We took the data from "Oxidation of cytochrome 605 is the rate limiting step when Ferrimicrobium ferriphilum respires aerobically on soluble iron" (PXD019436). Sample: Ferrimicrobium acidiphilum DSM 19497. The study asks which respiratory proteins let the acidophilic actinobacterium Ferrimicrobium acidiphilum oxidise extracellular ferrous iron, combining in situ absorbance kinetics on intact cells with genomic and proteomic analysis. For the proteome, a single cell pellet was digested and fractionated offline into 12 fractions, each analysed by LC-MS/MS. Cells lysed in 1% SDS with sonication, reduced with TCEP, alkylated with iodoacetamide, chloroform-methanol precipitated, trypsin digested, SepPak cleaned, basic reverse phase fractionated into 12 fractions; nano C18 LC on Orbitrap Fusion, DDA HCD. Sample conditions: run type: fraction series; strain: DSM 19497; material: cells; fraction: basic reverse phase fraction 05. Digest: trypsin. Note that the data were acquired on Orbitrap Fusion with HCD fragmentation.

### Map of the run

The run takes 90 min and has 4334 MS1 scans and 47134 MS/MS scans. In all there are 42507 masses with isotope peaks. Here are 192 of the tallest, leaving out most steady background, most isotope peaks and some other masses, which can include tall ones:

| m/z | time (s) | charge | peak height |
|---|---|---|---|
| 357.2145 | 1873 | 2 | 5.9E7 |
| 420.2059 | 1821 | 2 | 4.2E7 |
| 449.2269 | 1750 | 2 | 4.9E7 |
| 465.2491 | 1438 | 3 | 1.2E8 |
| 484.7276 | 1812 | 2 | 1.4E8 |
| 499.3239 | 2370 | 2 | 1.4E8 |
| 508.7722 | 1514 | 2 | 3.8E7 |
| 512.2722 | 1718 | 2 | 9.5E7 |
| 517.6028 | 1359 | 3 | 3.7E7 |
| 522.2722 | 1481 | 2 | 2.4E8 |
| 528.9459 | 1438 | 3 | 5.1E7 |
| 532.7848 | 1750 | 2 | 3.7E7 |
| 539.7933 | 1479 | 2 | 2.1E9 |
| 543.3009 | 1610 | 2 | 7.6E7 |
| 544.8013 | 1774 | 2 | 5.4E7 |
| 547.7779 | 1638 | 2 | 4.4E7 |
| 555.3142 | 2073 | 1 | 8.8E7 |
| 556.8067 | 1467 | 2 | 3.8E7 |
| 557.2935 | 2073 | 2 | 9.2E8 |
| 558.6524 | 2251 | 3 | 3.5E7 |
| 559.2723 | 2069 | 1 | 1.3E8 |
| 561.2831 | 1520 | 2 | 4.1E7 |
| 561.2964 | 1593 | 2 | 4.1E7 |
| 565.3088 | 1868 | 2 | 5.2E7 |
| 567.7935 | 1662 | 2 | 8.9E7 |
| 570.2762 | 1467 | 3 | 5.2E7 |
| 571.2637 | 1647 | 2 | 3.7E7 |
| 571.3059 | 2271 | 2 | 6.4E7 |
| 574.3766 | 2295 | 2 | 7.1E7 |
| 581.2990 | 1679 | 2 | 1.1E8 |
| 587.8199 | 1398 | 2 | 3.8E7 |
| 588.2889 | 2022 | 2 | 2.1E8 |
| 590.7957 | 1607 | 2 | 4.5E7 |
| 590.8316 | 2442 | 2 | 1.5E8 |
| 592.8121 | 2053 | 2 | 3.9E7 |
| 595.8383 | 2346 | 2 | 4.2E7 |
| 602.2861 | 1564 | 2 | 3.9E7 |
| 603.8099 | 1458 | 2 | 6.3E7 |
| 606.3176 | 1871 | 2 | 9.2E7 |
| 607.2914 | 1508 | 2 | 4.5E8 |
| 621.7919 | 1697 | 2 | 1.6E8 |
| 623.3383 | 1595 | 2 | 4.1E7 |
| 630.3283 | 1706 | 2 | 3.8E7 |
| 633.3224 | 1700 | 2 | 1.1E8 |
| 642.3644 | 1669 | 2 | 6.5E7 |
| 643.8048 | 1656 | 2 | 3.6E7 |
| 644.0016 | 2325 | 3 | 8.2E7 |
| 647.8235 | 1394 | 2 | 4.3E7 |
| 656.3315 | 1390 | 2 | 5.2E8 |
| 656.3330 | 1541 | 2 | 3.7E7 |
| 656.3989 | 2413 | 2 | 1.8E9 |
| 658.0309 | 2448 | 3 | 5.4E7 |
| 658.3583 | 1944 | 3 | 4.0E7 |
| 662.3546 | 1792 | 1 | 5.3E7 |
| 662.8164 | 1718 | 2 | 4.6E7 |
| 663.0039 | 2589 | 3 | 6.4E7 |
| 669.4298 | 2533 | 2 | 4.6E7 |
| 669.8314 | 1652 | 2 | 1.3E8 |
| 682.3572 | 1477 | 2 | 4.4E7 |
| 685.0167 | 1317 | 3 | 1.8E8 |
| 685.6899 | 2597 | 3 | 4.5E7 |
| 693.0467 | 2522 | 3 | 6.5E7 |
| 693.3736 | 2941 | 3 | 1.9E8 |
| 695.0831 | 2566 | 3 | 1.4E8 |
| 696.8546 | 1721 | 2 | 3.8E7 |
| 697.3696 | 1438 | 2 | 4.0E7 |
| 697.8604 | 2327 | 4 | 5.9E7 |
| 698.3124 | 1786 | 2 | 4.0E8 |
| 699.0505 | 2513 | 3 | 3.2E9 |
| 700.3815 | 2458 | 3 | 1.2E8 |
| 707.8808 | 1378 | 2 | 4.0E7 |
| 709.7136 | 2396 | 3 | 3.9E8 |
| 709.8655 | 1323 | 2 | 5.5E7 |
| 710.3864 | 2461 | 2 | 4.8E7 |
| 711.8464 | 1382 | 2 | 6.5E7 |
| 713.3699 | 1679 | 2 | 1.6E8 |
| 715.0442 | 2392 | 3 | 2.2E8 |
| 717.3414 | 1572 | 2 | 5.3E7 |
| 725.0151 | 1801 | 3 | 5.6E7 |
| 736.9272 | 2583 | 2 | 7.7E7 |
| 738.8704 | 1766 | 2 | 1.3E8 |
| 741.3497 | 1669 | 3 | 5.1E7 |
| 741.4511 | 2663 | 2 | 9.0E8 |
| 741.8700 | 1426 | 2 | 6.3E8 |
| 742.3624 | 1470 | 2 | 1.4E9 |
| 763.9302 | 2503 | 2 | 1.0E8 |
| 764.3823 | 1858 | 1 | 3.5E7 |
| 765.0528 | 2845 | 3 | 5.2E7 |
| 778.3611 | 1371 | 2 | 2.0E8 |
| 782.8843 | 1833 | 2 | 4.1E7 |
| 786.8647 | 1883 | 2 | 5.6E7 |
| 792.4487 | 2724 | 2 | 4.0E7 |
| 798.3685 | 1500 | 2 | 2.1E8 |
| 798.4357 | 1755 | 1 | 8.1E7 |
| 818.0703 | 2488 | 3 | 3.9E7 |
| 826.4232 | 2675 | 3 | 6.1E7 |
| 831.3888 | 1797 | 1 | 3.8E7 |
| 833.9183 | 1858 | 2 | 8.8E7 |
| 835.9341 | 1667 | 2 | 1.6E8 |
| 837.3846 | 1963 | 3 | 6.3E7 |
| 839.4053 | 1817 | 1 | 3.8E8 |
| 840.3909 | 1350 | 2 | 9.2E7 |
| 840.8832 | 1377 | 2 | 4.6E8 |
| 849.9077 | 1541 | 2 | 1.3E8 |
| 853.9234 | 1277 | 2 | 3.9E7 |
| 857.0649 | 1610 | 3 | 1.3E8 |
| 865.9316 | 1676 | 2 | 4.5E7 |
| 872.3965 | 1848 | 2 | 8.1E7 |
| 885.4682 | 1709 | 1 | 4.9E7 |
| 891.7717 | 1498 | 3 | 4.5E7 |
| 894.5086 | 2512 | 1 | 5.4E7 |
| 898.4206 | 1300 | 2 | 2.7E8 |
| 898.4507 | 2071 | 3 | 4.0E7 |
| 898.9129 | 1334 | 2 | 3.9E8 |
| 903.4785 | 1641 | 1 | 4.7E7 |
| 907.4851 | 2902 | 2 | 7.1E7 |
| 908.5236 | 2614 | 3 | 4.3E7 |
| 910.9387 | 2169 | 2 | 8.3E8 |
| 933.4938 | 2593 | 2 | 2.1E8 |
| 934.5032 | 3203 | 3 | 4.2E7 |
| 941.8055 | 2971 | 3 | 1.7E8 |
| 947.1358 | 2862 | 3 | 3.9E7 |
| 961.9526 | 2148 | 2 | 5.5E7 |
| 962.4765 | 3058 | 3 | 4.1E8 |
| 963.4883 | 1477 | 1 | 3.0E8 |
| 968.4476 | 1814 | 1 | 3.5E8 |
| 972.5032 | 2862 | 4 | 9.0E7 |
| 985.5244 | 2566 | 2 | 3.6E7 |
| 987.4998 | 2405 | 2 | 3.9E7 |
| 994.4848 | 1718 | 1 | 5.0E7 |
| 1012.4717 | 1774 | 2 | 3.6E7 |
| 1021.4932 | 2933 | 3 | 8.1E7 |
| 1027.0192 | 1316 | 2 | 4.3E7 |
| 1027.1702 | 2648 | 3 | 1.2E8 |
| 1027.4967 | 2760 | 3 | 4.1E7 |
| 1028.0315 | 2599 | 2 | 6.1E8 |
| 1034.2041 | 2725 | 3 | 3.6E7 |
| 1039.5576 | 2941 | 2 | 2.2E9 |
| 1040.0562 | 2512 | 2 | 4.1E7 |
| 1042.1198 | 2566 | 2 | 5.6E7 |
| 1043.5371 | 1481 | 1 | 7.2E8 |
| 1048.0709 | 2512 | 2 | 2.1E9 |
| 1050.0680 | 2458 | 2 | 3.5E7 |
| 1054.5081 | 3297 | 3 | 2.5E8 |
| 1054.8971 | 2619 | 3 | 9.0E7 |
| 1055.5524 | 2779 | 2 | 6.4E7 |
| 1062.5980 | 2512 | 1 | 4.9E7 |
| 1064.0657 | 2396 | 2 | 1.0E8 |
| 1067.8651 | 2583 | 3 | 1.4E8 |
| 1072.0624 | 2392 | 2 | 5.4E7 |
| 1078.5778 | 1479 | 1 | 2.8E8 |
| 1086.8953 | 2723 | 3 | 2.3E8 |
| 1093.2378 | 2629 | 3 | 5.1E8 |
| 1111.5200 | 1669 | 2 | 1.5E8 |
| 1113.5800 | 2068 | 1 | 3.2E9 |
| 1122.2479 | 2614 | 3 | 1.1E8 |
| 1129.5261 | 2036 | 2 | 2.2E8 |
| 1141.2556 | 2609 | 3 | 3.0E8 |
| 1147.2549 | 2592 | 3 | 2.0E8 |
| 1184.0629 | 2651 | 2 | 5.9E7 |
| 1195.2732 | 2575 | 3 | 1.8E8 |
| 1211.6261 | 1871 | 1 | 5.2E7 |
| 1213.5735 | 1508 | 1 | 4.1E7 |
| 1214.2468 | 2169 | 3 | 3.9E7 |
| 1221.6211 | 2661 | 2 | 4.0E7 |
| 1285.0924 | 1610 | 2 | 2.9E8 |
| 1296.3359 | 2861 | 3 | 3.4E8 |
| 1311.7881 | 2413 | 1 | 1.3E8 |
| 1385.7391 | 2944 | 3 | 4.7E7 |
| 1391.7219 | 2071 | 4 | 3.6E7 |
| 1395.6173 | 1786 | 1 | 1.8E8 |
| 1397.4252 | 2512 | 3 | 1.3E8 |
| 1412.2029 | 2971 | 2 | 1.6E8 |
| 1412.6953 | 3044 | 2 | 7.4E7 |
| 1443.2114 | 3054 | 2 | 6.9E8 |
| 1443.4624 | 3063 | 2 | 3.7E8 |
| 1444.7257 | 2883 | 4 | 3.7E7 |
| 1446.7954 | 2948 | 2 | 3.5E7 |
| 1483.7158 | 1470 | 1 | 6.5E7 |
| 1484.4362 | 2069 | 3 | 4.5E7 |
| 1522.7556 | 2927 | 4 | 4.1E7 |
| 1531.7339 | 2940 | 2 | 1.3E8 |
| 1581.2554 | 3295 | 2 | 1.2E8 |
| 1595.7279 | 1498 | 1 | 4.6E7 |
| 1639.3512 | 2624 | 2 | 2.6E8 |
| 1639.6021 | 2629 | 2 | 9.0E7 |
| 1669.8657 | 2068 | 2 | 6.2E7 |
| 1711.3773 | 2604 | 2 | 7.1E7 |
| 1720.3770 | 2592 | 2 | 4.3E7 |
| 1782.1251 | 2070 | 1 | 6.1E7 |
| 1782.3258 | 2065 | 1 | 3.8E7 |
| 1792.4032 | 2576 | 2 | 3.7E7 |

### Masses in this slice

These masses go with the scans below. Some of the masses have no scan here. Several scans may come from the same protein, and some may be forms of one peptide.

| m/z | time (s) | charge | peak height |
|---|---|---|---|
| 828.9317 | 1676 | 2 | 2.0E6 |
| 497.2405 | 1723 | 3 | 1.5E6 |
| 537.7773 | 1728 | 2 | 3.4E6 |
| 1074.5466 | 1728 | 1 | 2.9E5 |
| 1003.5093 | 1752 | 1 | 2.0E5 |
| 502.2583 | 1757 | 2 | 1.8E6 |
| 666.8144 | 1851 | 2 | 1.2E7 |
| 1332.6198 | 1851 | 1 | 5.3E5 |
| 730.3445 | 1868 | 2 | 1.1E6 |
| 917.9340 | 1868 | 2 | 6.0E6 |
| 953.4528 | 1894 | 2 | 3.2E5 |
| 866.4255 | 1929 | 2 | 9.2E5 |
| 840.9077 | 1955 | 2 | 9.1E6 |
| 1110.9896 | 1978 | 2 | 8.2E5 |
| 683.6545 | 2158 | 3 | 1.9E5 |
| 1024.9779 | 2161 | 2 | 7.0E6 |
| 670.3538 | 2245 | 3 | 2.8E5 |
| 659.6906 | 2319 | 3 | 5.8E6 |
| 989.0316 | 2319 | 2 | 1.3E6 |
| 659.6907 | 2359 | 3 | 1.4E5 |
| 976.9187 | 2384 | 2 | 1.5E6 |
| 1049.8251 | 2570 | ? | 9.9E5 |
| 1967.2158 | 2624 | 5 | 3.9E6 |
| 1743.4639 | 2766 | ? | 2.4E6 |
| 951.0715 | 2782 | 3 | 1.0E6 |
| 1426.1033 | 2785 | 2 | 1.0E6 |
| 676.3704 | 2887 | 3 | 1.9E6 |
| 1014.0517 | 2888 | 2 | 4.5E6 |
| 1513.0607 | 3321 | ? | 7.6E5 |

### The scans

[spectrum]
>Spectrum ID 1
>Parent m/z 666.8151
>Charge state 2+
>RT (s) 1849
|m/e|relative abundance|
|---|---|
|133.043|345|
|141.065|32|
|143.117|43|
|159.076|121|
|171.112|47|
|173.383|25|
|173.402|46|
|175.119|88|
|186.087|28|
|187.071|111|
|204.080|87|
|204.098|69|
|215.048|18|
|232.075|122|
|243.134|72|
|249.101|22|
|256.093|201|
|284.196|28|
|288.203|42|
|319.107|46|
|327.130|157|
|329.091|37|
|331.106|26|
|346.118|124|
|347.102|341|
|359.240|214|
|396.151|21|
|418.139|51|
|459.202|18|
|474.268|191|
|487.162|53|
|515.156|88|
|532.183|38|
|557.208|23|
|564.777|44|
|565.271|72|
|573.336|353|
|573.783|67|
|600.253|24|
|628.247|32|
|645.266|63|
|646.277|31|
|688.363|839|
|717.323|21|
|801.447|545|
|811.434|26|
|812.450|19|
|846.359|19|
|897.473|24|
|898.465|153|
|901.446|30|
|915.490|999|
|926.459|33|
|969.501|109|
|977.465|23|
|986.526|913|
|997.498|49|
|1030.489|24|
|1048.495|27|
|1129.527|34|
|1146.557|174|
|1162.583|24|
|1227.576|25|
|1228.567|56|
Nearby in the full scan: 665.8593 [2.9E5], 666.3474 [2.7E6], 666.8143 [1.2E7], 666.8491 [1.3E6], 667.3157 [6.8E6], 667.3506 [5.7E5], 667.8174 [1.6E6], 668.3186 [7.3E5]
Peak annotations: 175.119 y1, 288.203 y2, 359.240 y3, 474.268 y4, 573.336 y5, 688.363 y6, 801.447 y7, 915.490 y8, 986.526 y9, 1146.557 y10, 573.783 y10^2, 187.071 b2, 347.102 b3, 418.139 b4, 532.183 b5, 645.266 b6, 897.473 y8-18, 898.465 y8-17, 969.501 y9-17, 1129.527 y10-17, 564.777 y10-18^2, 565.271 y10-17^2, 329.091 b3-18, 515.156 b5-17, 159.076 a2, 319.107 a3, 186.087 internal AN, 204.080 internal AC[+57.0215]-28, 232.075 internal AC[+57.0215], 346.118 internal C[+57.0215]AN, 459.202 internal C[+57.0215]ANL, 133.043 imm(C(cam))
Best hit: DAC[+57.0215]ANLDVDALR (prob. 0.99)
From: Catalase-peroxidase (katG, A0A0D8FQQ1)
Likely also present: AVLAAKEEMGAEL (2+), giving 171.112 b2, 284.196 b3, 812.450 b8, 977.465 y9, 1048.495 y10

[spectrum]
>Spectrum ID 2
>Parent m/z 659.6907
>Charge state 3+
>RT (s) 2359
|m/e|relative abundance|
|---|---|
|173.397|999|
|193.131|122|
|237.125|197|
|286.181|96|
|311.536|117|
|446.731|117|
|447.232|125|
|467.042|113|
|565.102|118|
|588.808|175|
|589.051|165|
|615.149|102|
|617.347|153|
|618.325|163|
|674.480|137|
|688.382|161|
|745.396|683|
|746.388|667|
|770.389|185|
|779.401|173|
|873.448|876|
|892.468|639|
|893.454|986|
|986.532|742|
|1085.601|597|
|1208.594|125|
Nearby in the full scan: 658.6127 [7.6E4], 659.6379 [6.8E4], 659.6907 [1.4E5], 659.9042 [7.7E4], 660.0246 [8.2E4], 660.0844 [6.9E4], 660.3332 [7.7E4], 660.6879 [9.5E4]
Peak annotations: 617.347 y5, 688.382 y6, 745.396 y7, 892.468 y8, 446.731 y8^2, 873.448 b8, 986.532 b9, 1085.601 b10, 893.454 b17-17^2, 447.232 y8^2+i
Best hit: KWTATAVDLVFGANSQLR (prob. 0.90)
From: Catalase-peroxidase (katG, A0A0D8FQQ1)

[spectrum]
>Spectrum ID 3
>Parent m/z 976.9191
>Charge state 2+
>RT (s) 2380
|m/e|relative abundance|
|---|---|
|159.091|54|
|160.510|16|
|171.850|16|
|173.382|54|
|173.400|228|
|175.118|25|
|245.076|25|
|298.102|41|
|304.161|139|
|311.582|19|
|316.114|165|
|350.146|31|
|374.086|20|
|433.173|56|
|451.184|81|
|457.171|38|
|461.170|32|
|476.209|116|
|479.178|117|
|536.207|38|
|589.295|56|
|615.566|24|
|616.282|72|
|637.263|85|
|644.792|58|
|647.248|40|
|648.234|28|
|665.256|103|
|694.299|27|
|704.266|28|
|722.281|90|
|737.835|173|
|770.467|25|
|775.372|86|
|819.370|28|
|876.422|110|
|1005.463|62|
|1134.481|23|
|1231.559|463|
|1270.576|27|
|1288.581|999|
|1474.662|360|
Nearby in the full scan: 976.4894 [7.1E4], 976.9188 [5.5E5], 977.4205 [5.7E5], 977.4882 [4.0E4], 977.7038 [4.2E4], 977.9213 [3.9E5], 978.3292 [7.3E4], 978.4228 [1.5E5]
Peak annotations: 175.118 y1, 304.161 y2, 476.209 y4, 589.295 y5, 775.372 y6, 876.422 y7, 1005.463 y8, 1231.559 y10, 616.282 y10^2, 1288.581 y11, 644.792 y11^2, 1474.662 y12, 737.835 y12^2, 819.370 y13^2, 245.076 b2, 316.114 b3, 479.178 b4, 665.256 b5, 722.281 b6, 1270.576 y11-18, 298.102 b3-18, 461.170 b4-18, 647.248 b5-18, 704.266 b6-18, 451.184 a4, 637.263 a5, 159.091 imm(W)
Best hit: EDAYWGPEETWLGDER (prob. 0.99)
From: Catalase-peroxidase (katG, A0A0D8FQQ1)

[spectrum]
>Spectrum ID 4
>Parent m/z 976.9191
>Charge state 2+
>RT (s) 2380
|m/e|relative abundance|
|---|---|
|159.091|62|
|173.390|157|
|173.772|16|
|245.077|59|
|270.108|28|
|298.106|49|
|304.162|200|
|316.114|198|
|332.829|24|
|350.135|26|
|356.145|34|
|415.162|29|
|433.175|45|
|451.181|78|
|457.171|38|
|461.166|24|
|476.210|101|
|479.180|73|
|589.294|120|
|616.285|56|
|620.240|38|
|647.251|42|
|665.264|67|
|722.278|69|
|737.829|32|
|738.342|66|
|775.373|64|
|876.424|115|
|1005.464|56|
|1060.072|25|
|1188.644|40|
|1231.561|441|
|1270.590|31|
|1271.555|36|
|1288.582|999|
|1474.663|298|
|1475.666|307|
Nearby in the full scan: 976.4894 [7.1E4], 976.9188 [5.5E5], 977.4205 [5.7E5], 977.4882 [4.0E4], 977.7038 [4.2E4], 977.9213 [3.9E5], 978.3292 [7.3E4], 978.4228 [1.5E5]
Same precursor as scan 3 and at about the same time. The peaks in common include scan 3's y6, y7, y8, y10, y10^2, y11, y12 and y12^2.
Peak annotations: 304.162 y2, 476.210 y4, 589.294 y5, 775.373 y6, 876.424 y7, 1005.464 y8, 1231.561 y10, 616.285 y10^2, 1288.582 y11, 1474.663 y12, 737.829 y12^2, 245.077 b2, 316.114 b3, 479.180 b4, 665.264 b5, 722.278 b6, 1271.555 y11-17, 298.106 b3-18, 461.166 b4-18, 647.251 b5-18, 451.181 a4, 350.135 internal DAY, 356.145 internal PEE, 159.091 imm(W), 1475.666 y12+i
Best hit: EDAYWGPEETWLGDER (prob. 0.99)
From: Catalase-peroxidase (katG, A0A0D8FQQ1)

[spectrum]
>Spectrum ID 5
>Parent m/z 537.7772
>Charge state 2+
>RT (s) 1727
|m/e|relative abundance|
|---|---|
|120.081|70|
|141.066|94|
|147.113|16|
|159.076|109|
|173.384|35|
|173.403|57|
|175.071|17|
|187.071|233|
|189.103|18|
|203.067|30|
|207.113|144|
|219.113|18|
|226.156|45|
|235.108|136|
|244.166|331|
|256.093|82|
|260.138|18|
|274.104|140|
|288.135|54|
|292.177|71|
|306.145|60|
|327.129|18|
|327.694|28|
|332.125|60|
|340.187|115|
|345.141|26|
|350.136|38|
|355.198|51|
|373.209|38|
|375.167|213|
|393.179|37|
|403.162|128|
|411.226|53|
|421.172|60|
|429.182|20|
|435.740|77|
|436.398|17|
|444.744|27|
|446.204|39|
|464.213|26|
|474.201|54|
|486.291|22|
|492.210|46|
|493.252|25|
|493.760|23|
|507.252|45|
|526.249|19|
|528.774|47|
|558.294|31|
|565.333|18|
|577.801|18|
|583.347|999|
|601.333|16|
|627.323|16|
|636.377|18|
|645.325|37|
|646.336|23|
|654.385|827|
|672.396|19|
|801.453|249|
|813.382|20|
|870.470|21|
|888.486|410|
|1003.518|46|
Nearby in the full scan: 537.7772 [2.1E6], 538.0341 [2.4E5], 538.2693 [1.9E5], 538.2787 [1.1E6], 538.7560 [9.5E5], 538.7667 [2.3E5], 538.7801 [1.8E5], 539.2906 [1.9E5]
Peak annotations: 147.113 y1, 244.166 y2, 373.209 y3, 486.291 y4, 583.347 y5, 292.177 y5^2, 654.385 y6, 327.694 y6^2, 801.453 y7, 888.486 y8, 444.744 y8^2, 1003.518 y9, 187.071 b2, 274.104 b3, 421.172 b4, 492.210 b5, 226.156 y2-18, 355.198 y3-18, 565.333 y5-18, 636.377 y6-18, 870.470 y8-18, 435.740 y8-18^2, 493.252 y9-18^2, 256.093 b3-18, 403.162 b4-18, 474.201 b5-18, 813.382 b8-18, 159.076 a2, 393.179 a4, 464.213 a5, 528.774 precursor-18^2, 175.071 internal DS-28, 203.067 internal DS, 207.113 internal SF-28, 219.113 internal FA, 235.108 internal SF, 288.135 internal SFA-18, 306.145 internal SFA, 332.125 internal DSF-18, 340.187 internal PLE, 350.136 internal DSF, 411.226 internal APLE, 120.081 imm(F)
Best hit: ADSFAPLEPK (prob. 0.99)
From: Catalase-peroxidase (katG, A0A0D8FQQ1)

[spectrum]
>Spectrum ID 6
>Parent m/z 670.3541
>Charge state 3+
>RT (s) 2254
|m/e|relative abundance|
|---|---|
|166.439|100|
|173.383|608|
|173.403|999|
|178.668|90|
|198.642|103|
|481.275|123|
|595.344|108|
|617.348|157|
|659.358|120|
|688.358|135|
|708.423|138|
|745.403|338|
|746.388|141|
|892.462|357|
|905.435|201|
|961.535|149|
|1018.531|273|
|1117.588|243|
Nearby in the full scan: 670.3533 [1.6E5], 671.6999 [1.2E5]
Peak annotations: 617.348 y5, 745.403 y7, 892.462 y8, 905.435 b8, 1018.531 b9, 1117.588 b10, 688.358 b13-17^2
Best hit: KW[+31.9898]TATAVDLVFGANSQLR (prob. 0.25)
From: Catalase-peroxidase (katG, A0A0D8FQQ1), if the peptide is right

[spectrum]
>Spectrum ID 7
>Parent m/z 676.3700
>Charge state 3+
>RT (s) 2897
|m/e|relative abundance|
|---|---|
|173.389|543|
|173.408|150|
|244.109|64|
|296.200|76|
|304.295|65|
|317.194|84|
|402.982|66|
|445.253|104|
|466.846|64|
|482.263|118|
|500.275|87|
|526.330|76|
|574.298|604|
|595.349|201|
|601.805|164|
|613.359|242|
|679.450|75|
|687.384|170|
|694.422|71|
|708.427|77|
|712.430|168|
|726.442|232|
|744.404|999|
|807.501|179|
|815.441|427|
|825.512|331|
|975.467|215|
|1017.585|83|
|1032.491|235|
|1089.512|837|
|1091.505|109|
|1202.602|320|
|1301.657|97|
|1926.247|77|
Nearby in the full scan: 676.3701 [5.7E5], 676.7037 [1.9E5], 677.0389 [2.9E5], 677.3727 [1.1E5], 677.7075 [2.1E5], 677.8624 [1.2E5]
Peak annotations: 317.194 y3, 445.253 y4, 574.298 y5, 687.384 y6, 744.404 y7, 815.441 y8, 975.467 y9, 1032.491 y10, 1089.512 y11, 1202.602 y12, 601.805 y12^2, 1301.657 y13, 500.275 b5, 613.359 b6, 726.442 b7, 825.512 b8, 296.200 b3-18, 482.263 b5-18, 595.349 b6-18, 708.427 b7-18, 807.501 b8-18
Best hit: ISLADLIVLGGC[+57.0215]AGIEQAAR (prob. 0.99)
From: Catalase-peroxidase (katG, A0A0D8FQQ1)

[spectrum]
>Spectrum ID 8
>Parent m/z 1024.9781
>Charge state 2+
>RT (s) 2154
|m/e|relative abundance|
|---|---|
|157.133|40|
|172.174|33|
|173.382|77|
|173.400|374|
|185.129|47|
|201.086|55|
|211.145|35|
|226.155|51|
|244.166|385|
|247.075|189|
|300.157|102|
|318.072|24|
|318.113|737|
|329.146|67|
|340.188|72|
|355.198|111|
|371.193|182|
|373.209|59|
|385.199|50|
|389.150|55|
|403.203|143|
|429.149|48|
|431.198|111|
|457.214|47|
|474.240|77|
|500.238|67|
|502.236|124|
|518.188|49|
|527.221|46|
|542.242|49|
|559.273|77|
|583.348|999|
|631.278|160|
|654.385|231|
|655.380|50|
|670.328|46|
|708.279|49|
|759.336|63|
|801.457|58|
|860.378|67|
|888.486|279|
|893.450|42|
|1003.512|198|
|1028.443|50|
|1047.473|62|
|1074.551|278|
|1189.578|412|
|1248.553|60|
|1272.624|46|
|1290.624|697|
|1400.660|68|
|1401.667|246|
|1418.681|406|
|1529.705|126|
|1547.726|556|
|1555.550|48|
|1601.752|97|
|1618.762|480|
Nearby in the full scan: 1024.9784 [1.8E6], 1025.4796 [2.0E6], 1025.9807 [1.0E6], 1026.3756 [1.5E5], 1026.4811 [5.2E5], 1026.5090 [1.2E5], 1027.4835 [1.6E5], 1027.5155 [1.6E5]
Against scan 5, the neutral mass is about 974.40 Da heavier. Recurring here: scan 5's y2, y3, y5, y6, y7, y8 and y9.
Peak annotations: 244.166 y2, 373.209 y3, 583.348 y5, 654.385 y6, 801.457 y7, 888.486 y8, 1003.512 y9, 1074.551 y10, 1189.578 y11, 1290.624 y12, 1418.681 y13, 1547.726 y14, 1618.762 y15, 247.075 b2, 318.113 b3, 431.198 b4, 502.236 b5, 631.278 b6, 759.336 b7, 860.378 b8, 226.155 y2-18, 355.198 y3-18, 1272.624 y12-18, 1401.667 y13-17, 1529.705 y14-18, 1601.752 y15-17, 1028.443 b10-18, 403.203 a4, 474.240 a5, 157.133 internal AL-28, 185.129 internal AL, 201.086 internal AE, 211.145 internal PL, 300.157 internal DAL, 329.146 internal AEQ, 340.188 internal PLE, 371.193 internal DALA
Best hit: MDALAEQTDADSFAPLEPK (prob. 0.99)
From: Catalase-peroxidase (katG, A0A0D8FQQ1)

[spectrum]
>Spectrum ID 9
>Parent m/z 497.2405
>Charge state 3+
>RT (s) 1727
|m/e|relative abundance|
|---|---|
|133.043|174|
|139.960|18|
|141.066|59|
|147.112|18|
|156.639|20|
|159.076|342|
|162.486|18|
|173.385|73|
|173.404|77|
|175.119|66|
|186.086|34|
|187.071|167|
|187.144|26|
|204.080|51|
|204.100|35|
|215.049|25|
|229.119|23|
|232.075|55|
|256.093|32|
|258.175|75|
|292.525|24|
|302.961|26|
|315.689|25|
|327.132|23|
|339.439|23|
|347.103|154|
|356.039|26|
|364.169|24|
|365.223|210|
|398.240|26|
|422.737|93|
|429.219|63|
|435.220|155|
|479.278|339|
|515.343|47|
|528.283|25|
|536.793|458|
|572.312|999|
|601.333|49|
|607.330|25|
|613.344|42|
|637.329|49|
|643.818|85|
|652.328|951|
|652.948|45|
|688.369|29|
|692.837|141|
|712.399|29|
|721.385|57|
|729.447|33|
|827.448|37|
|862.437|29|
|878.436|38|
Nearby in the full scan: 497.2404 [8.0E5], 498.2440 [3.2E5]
Against scan 1, this peptide measures about 157.08 Da heavier. Shared peaks include scan 1's b2, b3 and y1. Shifted by that mass, divided by the ion's charge: that scan's y10^2 to 652.328 (y11^2 here).
Peak annotations: 175.119 y1, 515.343 y4, 258.175 y4^2, 315.689 y5^2, 365.223 y6^2, 422.737 y7^2, 479.278 y8^2, 536.793 y9^2, 572.312 y10^2, 652.328 y11^2, 435.220 y11^3, 187.071 b2, 347.103 b3, 613.344 y5-17, 827.448 y7-17, 528.283 y9-17^2, 643.818 y11-17^2, 159.076 a2, 204.080 internal AC[+57.0215]-28, 229.119 internal N[+0.9840]L, 232.075 internal AC[+57.0215], 133.043 imm(C(cam))
Best hit: DAC[+57.0215]AN[+0.9840]LDVDALRR (prob. 0.99)
From: Catalase-peroxidase (katG, A0A0D8FQQ1)

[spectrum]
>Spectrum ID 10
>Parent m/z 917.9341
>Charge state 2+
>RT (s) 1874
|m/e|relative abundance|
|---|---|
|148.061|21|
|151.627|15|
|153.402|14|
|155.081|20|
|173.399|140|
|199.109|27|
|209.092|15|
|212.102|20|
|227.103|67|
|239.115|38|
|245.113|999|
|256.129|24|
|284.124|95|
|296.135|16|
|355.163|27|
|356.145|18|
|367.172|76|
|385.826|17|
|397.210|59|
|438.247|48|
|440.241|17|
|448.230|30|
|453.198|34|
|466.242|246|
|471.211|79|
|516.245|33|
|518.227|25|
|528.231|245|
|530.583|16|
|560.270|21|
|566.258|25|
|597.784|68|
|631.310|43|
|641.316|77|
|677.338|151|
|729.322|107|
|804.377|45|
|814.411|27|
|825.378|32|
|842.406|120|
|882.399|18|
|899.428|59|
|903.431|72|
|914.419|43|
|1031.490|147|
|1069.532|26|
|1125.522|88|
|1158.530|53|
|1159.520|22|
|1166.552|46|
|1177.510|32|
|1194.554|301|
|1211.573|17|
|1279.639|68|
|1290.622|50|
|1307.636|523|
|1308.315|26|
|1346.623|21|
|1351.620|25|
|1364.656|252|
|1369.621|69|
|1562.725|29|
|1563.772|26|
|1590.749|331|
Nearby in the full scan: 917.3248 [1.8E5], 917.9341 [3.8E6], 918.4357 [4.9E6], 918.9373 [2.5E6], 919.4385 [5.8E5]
Peak annotations: 148.061 y1, 245.113 y2, 471.211 y4, 528.231 y5, 641.316 y6, 804.377 y7, 1158.530 y10, 1369.621 y12, 239.115 b2, 296.135 b3, 367.172 b4, 466.242 b5, 677.338 b7, 903.431 b9, 1031.490 b10, 516.245 b10^2, 1194.554 b11, 597.784 b11^2, 1307.636 b12, 1364.656 b13, 1590.749 b15, 227.103 y2-18, 356.145 y3-18, 453.198 y4-18, 914.419 y8-18, 1351.620 y12-18, 448.230 b5-18, 1290.622 b12-17, 438.247 a5, 1166.552 a11, 1279.639 a12, 155.081 internal GP, 212.102 internal PN, 284.124 internal GPE, 355.163 internal PEQ, 397.210 internal IGPE, 518.227 internal PEQY, 566.258 internal PNPEQ, 631.310 internal PEQYI, 729.322 internal PNPEQY
Best hit: THGAVPNPEQYIGPEPE (prob. 0.99)
From: Catalase-peroxidase (katG, A0A0D8FQQ1)

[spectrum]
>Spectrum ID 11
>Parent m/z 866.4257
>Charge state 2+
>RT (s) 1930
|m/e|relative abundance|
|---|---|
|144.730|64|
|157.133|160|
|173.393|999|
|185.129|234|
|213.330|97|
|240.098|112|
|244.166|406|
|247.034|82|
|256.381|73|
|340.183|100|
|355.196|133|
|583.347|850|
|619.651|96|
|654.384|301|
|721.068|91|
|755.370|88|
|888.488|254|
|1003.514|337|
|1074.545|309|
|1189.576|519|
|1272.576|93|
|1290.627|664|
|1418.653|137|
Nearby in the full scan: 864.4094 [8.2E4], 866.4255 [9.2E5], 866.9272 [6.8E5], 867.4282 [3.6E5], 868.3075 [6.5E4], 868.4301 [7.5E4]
Compared with scan 8, the neutral mass is about 317.10 Da lighter. Recurring here: scan 8's y2, y5, y6, y8, y9, y10, y11 and y12. Shifted by that mass: scan 8's b5 to 185.129 (b2 here).
Peak annotations: 244.166 y2, 583.347 y5, 654.384 y6, 888.488 y8, 1003.514 y9, 1074.545 y10, 1189.576 y11, 1290.627 y12, 185.129 b2, 355.196 y3-18, 157.133 a2
Best hit: LAEQTDADSFAPLEPK (prob. 0.99)
From: Catalase-peroxidase (katG, A0A0D8FQQ1)

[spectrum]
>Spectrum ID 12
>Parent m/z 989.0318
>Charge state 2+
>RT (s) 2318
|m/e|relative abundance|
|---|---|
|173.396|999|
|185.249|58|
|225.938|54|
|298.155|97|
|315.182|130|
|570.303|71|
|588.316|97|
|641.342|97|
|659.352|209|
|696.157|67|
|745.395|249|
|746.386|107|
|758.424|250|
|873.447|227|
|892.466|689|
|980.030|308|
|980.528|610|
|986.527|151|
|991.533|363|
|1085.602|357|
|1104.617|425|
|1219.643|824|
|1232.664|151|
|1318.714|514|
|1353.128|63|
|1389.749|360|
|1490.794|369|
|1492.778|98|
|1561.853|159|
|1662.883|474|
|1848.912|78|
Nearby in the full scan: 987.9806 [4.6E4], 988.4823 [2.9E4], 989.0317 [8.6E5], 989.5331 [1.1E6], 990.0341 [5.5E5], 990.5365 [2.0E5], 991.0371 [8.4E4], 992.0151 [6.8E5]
Same neutral mass as scan 2, at another charge. Recurring here: scan 2's b8, b9, b10, y7 and y8.
Peak annotations: 745.395 y7, 892.466 y8, 991.533 y9, 1104.617 y10, 1219.643 y11, 1318.714 y12, 1389.749 y13, 1490.794 y14, 1662.883 y16, 315.182 b2, 588.316 b5, 659.352 b6, 758.424 b7, 873.447 b8, 986.527 b9, 1085.602 b10, 1232.664 b11, 298.155 b2-17, 570.303 b5-18, 641.342 b6-18, 980.030 precursor-18^2, 980.528 precursor-17^2
Best hit: KWTATAVDLVFGANSQLR (prob. 0.99)
From: Catalase-peroxidase (katG, A0A0D8FQQ1)

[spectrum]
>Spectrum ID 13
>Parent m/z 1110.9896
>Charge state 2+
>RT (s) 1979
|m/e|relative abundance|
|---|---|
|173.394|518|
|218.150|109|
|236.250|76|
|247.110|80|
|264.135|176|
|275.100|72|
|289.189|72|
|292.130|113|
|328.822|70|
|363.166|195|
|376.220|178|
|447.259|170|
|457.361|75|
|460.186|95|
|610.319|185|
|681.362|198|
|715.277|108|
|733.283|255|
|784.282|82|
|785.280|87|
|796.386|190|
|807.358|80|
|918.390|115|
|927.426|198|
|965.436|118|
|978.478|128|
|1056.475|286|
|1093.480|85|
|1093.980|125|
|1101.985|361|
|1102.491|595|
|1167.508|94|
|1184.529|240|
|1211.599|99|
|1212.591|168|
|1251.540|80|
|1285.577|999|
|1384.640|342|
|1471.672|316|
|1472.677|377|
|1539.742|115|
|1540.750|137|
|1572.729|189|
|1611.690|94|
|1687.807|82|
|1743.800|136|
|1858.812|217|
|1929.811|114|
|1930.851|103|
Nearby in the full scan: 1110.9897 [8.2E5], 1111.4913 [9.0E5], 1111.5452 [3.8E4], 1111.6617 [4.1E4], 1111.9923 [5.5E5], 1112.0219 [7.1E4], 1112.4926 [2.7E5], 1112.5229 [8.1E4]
Peak annotations: no assignments
Best hit: none found

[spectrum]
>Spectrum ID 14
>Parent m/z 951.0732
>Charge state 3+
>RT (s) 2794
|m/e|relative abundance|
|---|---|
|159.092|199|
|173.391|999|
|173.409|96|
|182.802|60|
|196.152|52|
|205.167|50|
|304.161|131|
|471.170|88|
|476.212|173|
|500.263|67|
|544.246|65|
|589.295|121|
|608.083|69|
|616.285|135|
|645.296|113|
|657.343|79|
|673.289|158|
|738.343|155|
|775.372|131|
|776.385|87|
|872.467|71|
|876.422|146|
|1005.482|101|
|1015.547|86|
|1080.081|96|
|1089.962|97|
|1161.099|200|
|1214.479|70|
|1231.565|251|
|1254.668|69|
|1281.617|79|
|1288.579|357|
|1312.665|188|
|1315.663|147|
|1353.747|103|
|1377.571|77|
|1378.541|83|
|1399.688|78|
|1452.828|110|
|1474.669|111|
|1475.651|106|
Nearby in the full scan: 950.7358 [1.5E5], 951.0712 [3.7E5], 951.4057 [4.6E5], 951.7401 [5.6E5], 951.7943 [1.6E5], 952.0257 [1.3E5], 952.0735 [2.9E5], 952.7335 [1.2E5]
Relative to scan 3, this peptide measures about 898.37 Da heavier. Shared peaks include that scan's y5, y6, y7, y8, y10, y10^2, y11 and y12. Shifted by that mass: that scan's b3 to 1214.479 (b10 here), b4 to 1377.571 (b11 here).
Peak annotations: 304.161 y2, 476.212 y4, 589.295 y5, 775.372 y6, 876.422 y7, 1005.482 y8, 1231.565 y10, 616.285 y10^2, 1288.579 y11, 1474.669 y12, 1089.962 y18^2, 544.246 b4, 673.289 b5, 1214.479 b10, 1377.571 b11, 159.092 imm(W)
Best hit: EDIWEPEEDAYWGPEETWLGDER (prob. 0.99)
From: Catalase-peroxidase (katG, A0A0D8FQQ1)

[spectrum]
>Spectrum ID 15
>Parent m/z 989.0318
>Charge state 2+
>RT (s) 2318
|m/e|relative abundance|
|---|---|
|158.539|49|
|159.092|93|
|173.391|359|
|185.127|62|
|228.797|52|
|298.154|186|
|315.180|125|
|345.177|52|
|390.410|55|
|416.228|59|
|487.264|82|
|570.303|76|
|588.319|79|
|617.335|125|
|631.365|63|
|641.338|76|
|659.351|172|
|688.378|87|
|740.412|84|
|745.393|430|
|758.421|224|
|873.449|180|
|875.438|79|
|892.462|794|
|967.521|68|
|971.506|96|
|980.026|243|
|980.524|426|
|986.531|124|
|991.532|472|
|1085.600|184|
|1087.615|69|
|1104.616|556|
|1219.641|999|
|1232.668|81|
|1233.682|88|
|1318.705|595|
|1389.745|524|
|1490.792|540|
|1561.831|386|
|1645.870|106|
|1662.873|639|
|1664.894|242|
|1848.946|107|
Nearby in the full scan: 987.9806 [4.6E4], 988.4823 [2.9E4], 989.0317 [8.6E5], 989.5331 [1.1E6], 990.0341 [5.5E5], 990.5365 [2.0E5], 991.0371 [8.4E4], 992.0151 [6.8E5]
Same precursor as scan 12 and at about the same time. Shared peaks include that scan's y8, y9, y10, y11, y12, y13, y14 and y16.
Peak annotations: 617.335 y5, 688.378 y6, 745.393 y7, 892.462 y8, 991.532 y9, 1104.616 y10, 1219.641 y11, 1318.705 y12, 1389.745 y13, 1490.792 y14, 1662.873 y16, 1848.946 y17, 315.180 b2, 416.228 b3, 487.264 b4, 588.319 b5, 659.351 b6, 758.421 b7, 873.449 b8, 986.531 b9, 1085.600 b10, 1232.668 b11, 875.438 y8-17, 1645.870 y16-17, 298.154 b2-17, 570.303 b5-18, 641.338 b6-18, 740.412 b7-18, 980.026 precursor-18^2, 980.524 precursor-17^2, 345.177 internal TATA, 159.092 imm(W), 1233.682 b11+i
Best hit: KWTATAVDLVFGANSQLR (prob. 0.99)
From: Catalase-peroxidase (katG, A0A0D8FQQ1)

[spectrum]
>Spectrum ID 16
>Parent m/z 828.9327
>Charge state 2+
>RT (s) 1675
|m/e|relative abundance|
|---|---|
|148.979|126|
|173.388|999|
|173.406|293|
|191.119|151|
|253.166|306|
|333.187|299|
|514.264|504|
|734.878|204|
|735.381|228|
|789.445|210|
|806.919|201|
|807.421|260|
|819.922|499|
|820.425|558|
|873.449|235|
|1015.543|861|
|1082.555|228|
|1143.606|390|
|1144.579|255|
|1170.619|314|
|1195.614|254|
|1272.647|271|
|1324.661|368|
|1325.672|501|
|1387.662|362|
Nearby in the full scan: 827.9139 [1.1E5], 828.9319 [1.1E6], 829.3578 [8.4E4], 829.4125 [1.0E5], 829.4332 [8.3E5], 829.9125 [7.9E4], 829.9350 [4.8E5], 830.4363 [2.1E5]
Peak annotations: 333.187 y3, 789.445 y7, 1015.543 y9, 1143.606 y10, 1272.647 y11, 1387.662 y12, 514.264 b4, 1082.555 b9, 1195.614 b10, 1324.661 b11, 253.166 b2-17, 819.922 precursor-18^2, 820.425 precursor-17^2, 1325.672 b11+i
Best hit: LRDEQPETLLEASR (prob. 0.99)
From: Spermatogenesis-associated protein 20-like TRX domain-containing protein (FEAC_24480, A0A0D8FU97)

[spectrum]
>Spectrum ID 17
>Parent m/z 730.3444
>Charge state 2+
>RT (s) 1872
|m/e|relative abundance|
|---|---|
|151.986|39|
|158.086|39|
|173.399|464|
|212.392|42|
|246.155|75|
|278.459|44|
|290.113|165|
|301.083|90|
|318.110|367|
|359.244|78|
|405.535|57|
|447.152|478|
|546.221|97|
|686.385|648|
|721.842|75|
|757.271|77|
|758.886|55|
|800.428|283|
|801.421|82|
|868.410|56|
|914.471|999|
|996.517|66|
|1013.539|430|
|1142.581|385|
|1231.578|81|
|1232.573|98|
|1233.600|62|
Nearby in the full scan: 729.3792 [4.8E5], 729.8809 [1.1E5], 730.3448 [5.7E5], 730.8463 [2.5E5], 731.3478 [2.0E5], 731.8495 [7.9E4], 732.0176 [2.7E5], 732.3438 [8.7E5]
Peak annotations: 246.155 y2, 359.244 y3, 686.385 y6, 800.428 y7, 914.471 y8, 1013.539 y9, 1142.581 y10, 318.110 b2, 447.152 b3, 546.221 b4, 996.517 y9-17, 290.113 a2
Best hit: DW[+15.9949]EVNNPTELAR (prob. 0.75)
From: Catalase-peroxidase (katG, A0A0D8FQQ1), if the peptide is right

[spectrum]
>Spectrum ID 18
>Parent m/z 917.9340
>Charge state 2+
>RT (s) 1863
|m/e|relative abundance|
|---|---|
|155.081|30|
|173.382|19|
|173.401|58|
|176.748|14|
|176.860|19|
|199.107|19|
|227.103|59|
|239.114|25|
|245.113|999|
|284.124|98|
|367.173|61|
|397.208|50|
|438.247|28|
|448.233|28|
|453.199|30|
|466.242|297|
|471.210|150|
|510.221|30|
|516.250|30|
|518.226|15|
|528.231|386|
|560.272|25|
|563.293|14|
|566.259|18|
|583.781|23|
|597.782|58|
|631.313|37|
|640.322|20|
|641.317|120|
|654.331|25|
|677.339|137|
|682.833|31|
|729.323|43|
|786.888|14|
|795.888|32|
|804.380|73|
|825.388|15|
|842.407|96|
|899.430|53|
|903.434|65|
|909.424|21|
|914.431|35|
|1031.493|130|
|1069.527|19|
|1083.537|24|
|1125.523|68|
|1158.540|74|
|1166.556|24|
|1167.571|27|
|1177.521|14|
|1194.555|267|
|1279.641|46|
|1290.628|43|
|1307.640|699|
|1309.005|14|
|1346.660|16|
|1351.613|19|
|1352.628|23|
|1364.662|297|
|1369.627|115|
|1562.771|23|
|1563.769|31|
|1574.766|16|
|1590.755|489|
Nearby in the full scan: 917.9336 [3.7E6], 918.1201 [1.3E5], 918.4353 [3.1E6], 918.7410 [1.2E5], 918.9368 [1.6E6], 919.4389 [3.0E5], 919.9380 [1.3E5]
Same precursor as scan 10 and at about the same time. Shared peaks include scan 10's b15, y2, y4, y5, y6, y7, y10 and y12.
Peak annotations: 245.113 y2, 471.210 y4, 528.231 y5, 641.317 y6, 804.380 y7, 1158.540 y10, 1369.627 y12, 239.114 b2, 367.173 b4, 466.242 b5, 563.293 b6, 677.339 b7, 903.434 b9, 1031.493 b10, 516.250 b10^2, 1194.555 b11, 597.782 b11^2, 1307.640 b12, 1364.662 b13, 682.833 b13^2, 1590.755 b15, 795.888 b15^2, 227.103 y2-18, 453.199 y4-18, 510.221 y5-18, 914.431 y8-18, 1351.613 y12-18, 448.233 b5-18, 1177.521 b11-17, 1346.660 b13-18, 438.247 a5, 1166.556 a11, 1279.641 a12, 1562.771 a15, 909.424 precursor-17^2, 155.081 internal GP, 284.124 internal GPE, 397.208 internal IGPE, 518.226 internal PEQY, 566.259 internal PNPEQ, 631.313 internal PEQYI, 729.323 internal PNPEQY, 1563.769 a15+i
Best hit: THGAVPNPEQYIGPEPE (prob. 0.99)
From: Catalase-peroxidase (katG, A0A0D8FQQ1)

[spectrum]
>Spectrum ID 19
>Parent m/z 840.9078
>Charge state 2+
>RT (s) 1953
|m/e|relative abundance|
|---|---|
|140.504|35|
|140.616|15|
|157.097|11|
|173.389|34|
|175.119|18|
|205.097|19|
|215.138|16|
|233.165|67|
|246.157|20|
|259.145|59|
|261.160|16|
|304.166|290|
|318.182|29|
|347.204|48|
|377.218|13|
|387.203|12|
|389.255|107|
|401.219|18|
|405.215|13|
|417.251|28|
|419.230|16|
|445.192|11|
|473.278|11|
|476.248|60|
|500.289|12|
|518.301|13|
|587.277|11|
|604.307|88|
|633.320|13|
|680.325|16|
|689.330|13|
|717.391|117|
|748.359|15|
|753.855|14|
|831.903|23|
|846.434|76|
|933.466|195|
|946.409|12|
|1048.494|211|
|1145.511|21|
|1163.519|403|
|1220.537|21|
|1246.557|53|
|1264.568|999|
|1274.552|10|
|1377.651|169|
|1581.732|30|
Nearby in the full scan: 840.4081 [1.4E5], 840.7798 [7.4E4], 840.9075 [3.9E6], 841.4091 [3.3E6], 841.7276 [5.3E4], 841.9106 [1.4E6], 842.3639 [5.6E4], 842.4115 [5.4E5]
Peak annotations: 175.119 y1, 246.157 y2, 347.204 y3, 476.248 y4, 604.307 y5, 717.391 y6, 846.434 y7, 933.466 y8, 1048.494 y9, 1163.519 y10, 1264.568 y11, 1377.651 y12, 689.330 y12^2, 1581.732 y14, 157.097 b2, 304.166 b3, 417.251 b4, 518.301 b5, 633.320 b6, 748.359 b7, 587.277 y5-17, 1145.511 y10-18, 1246.557 y11-18, 680.325 y12-18^2, 753.855 y13-18^2, 500.289 b5-18, 946.409 b9-18, 389.255 a4, 831.903 precursor-18^2, 205.097 internal GF, 215.138 internal IT, 233.165 internal FI-28, 261.160 internal FI, 318.182 internal GFI, 419.230 internal GFIT, 445.192 internal ITDD
Best hit: VGFITDDSELQETAR (prob. 0.99)
From: Spermatogenesis-associated protein 20-like TRX domain-containing protein (FEAC_24480, A0A0D8FU97)

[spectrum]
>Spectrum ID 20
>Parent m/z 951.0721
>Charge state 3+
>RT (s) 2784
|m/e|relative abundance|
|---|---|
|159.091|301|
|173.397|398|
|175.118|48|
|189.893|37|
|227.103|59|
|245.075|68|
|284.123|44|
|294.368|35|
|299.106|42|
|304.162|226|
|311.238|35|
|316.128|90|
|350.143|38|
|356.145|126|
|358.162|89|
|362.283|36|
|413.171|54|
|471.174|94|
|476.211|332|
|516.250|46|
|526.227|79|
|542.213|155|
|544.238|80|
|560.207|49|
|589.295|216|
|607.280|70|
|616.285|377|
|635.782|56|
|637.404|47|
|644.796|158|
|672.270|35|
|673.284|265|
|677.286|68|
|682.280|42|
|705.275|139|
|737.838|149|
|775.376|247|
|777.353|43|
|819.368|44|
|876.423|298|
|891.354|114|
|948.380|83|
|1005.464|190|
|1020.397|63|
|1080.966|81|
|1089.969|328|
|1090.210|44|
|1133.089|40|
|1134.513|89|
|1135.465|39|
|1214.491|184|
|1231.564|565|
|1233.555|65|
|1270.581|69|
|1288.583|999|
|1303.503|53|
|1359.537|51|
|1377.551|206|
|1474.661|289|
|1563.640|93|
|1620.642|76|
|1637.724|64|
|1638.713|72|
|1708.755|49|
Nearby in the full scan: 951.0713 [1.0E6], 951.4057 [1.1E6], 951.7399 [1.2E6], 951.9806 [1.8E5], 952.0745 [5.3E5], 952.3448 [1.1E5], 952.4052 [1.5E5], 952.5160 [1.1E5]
The same precursor as scan 14 and at about the same time. The peaks in common include that scan's y6, y7, y8, y10, y10^2, y11, y12 and y18^2.
Peak annotations: 175.118 y1, 304.162 y2, 476.211 y4, 589.295 y5, 775.376 y6, 876.423 y7, 1005.464 y8, 1134.513 y9, 1231.564 y10, 616.285 y10^2, 1288.583 y11, 644.796 y11^2, 1474.661 y12, 737.838 y12^2, 1637.724 y13, 819.368 y13^2, 1708.755 y14, 1089.969 y18^2, 245.075 b2, 358.162 b3, 544.238 b4, 673.284 b5, 1214.491 b10, 1377.551 b11, 1563.640 b12, 1620.642 b13, 607.280 y10-18^2, 1270.581 y11-18, 1080.966 y18-18^2, 526.227 b4-18, 1359.537 b11-18, 516.250 a4, 227.103 internal EP, 284.123 internal GPE, 316.128 internal WE, 356.145 internal EPE, 471.174 internal PEED, 542.213 internal PEEDA, 705.275 internal PEEDAY, 159.091 imm(W)
Best hit: EDIWEPEEDAYWGPEETWLGDER (prob. 0.99)
From: Catalase-peroxidase (katG, A0A0D8FQQ1)

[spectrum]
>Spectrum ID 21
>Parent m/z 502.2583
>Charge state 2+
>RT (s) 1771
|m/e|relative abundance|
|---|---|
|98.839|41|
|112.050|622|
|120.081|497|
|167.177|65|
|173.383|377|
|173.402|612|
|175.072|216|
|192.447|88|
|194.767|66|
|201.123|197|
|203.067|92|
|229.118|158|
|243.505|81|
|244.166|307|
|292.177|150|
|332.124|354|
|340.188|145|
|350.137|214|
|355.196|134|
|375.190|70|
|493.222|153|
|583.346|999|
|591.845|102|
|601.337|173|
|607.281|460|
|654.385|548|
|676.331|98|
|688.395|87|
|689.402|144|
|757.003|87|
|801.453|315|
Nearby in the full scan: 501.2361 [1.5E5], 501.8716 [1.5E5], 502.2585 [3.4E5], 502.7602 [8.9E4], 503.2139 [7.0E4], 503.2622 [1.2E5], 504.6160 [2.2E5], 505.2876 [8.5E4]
Against scan 5, the neutral mass is about 71.04 Da lighter. Shared peaks include scan 5's y2, y5, y5^2, y6 and y7. Moved by the same mass: that scan's b3 to 203.067 (b2 here), b4 to 350.137 (b3 here).
Peak annotations: 244.166 y2, 583.346 y5, 292.177 y5^2, 654.385 y6, 801.453 y7, 203.067 b2, 350.137 b3, 355.196 y3-18, 332.124 b3-18, 175.072 a2, 340.188 internal PLE, 120.081 imm(F)
Best hit: DSFAPLEPK (prob. 0.98)
From: Catalase-peroxidase (katG, A0A0D8FQQ1)

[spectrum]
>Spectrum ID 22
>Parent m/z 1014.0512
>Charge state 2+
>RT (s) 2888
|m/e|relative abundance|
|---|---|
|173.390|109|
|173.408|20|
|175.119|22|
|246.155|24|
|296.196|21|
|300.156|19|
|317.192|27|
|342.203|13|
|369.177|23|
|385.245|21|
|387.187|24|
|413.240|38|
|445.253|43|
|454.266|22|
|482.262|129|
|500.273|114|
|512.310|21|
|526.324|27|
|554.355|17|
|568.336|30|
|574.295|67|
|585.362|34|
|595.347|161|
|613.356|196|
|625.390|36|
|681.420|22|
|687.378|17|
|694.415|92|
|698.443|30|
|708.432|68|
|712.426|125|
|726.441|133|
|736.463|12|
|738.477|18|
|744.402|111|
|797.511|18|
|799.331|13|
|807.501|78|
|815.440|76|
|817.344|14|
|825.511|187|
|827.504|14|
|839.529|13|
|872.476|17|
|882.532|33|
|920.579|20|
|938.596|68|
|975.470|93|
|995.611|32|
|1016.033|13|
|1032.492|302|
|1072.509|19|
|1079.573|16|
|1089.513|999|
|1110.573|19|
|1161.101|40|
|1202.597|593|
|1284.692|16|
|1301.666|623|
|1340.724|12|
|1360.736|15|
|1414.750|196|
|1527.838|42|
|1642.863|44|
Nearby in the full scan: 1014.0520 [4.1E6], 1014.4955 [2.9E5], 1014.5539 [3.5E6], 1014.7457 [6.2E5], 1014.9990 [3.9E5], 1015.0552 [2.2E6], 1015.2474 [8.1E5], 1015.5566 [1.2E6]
Same neutral mass as scan 7, at another charge and at about the same time. Shared peaks include scan 7's y6, y7, y8, y9, y10, y11, y12 and y13.
Peak annotations: 175.119 y1, 246.155 y2, 317.192 y3, 445.253 y4, 574.295 y5, 687.378 y6, 744.402 y7, 815.440 y8, 975.470 y9, 1032.492 y10, 1089.513 y11, 1202.597 y12, 1301.666 y13, 1414.750 y14, 1527.838 y15, 1642.863 y16, 385.245 b4, 500.273 b5, 613.356 b6, 726.441 b7, 825.511 b8, 938.596 b9, 995.611 b10, 1340.724 b14, 296.196 b3-18, 482.262 b5-18, 595.347 b6-18, 708.432 b7-18, 807.501 b8-18, 920.579 b9-18, 585.362 a6, 698.443 a7, 797.511 a8, 300.156 internal LAD, 342.203 internal DLI, 387.187 internal SLAD, 413.240 internal LADL
Best hit: ISLADLIVLGGC[+57.0215]AGIEQAAR (prob. 0.99)
From: Catalase-peroxidase (katG, A0A0D8FQQ1)

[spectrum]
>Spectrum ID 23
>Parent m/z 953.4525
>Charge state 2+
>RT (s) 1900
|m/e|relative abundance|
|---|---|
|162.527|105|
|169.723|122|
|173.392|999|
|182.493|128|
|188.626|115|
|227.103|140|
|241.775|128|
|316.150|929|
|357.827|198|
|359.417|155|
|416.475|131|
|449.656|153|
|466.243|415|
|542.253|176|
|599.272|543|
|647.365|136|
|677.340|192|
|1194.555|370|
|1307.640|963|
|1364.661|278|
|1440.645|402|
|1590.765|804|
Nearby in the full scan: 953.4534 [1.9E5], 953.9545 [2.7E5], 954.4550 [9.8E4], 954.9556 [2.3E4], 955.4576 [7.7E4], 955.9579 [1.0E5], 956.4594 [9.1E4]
Relative to scan 10, the neutral mass is about 71.04 Da heavier. Recurring here: scan 10's b5, b7, b11, b12, b13 and b15. Moved by the same mass: that scan's y2 to 316.150 (y3 here), y4 to 542.253 (y5 here), y5 to 599.272 (y6 here).
Peak annotations: 316.150 y3, 542.253 y5, 599.272 y6, 466.243 b5, 677.340 b7, 1194.555 b11, 1307.640 b12, 1364.661 b13, 1590.765 b15, 227.103 internal PE
Best hit: THGAVPNPEQYIGPEPEA (prob. 0.90)
From: Catalase-peroxidase (katG, A0A0D8FQQ1)

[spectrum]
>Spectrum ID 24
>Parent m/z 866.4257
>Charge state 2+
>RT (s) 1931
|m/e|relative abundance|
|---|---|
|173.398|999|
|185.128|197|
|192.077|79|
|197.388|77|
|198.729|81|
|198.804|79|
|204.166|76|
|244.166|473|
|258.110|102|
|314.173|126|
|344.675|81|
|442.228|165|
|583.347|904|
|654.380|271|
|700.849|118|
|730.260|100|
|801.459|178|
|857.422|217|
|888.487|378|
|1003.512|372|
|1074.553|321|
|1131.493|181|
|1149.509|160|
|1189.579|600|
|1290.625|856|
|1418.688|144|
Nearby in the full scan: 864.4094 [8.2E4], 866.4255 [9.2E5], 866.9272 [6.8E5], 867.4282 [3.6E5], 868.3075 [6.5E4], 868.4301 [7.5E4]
Same precursor as scan 11 and at about the same time. The peaks in common include that scan's y2, y5, y6, y8, y9, y10, y11 and y12.
Peak annotations: 244.166 y2, 583.347 y5, 654.380 y6, 801.459 y7, 888.487 y8, 1003.512 y9, 1074.553 y10, 1189.579 y11, 1290.625 y12, 1418.688 y13, 185.128 b2, 314.173 b3, 442.228 b4, 1149.509 b11, 700.849 y13-18^2, 1131.493 b11-18, 857.422 precursor-18^2, 258.110 internal EQ
Best hit: LAEQTDADSFAPLEPK (prob. 0.99)
From: Catalase-peroxidase (katG, A0A0D8FQQ1)

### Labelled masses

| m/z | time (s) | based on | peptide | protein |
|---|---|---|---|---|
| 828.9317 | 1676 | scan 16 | LRDEQPETLLEASR | Spermatogenesis-associated protein 20-like TRX domain-containing protein (A0A0D8FU97) |
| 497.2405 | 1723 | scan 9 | DAC[+57.0215]AN[+0.9840]LDVDALRR | katG |
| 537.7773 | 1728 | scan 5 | ADSFAPLEPK | katG |
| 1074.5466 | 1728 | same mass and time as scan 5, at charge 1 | ADSFAPLEPK | katG |
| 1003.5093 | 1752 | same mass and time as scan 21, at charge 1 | DSFAPLEPK | katG |
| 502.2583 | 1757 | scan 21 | DSFAPLEPK | katG |
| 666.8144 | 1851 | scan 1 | DAC[+57.0215]ANLDVDALR | katG |
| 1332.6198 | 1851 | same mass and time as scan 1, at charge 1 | DAC[+57.0215]ANLDVDALR | katG |
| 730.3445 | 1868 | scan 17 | DW[+15.9949]EVNNPTELAR (uncertain) | katG, if the peptide is right |
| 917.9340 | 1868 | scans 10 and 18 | THGAVPNPEQYIGPEPE | katG |
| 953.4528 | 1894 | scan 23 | THGAVPNPEQYIGPEPEA | katG |
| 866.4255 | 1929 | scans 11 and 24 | LAEQTDADSFAPLEPK | katG |
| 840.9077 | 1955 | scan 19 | VGFITDDSELQETAR | Spermatogenesis-associated protein 20-like TRX domain-containing protein (A0A0D8FU97) |
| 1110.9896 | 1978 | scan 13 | no label | - |
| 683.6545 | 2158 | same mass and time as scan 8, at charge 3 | MDALAEQTDADSFAPLEPK | katG |
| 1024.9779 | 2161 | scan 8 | MDALAEQTDADSFAPLEPK | katG |
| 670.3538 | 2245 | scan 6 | KW[+31.9898]TATAVDLVFGANSQLR (only a guess) | katG, if the peptide is right |
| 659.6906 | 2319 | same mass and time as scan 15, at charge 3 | KWTATAVDLVFGANSQLR | katG |
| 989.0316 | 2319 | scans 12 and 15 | KWTATAVDLVFGANSQLR | katG |
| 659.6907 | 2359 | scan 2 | KWTATAVDLVFGANSQLR | katG |
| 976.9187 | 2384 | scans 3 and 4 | EDAYWGPEETWLGDER | katG |
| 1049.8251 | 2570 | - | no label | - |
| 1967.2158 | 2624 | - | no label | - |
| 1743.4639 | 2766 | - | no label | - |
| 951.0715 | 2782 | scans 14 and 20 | EDIWEPEEDAYWGPEETWLGDER | katG |
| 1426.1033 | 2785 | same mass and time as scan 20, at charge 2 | EDIWEPEEDAYWGPEETWLGDER | katG |
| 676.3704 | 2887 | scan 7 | ISLADLIVLGGC[+57.0215]AGIEQAAR | katG |
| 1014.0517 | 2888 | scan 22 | ISLADLIVLGGC[+57.0215]AGIEQAAR | katG |
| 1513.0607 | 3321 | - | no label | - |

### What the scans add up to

- Scans 1, 2, 3, 4, 5, 7, 8, 9, 10, 11, 12, 14, 15, 18, 20, 21, 22, 23 and 24: 12 peptides of Catalase-peroxidase (katG, A0A0D8FQQ1). These scans cover residues 55-67, 177-199, 265-282, 530-549, 564-582 and 681-698 of its 733 residues. Scans 6 and 17 may belong here too.
- Scans 16 and 19: 2 peptides of Spermatogenesis-associated protein 20-like TRX domain-containing protein (FEAC_24480, A0A0D8FU97). These scans cover residues 151-164 and 551-565 of its 666 residues.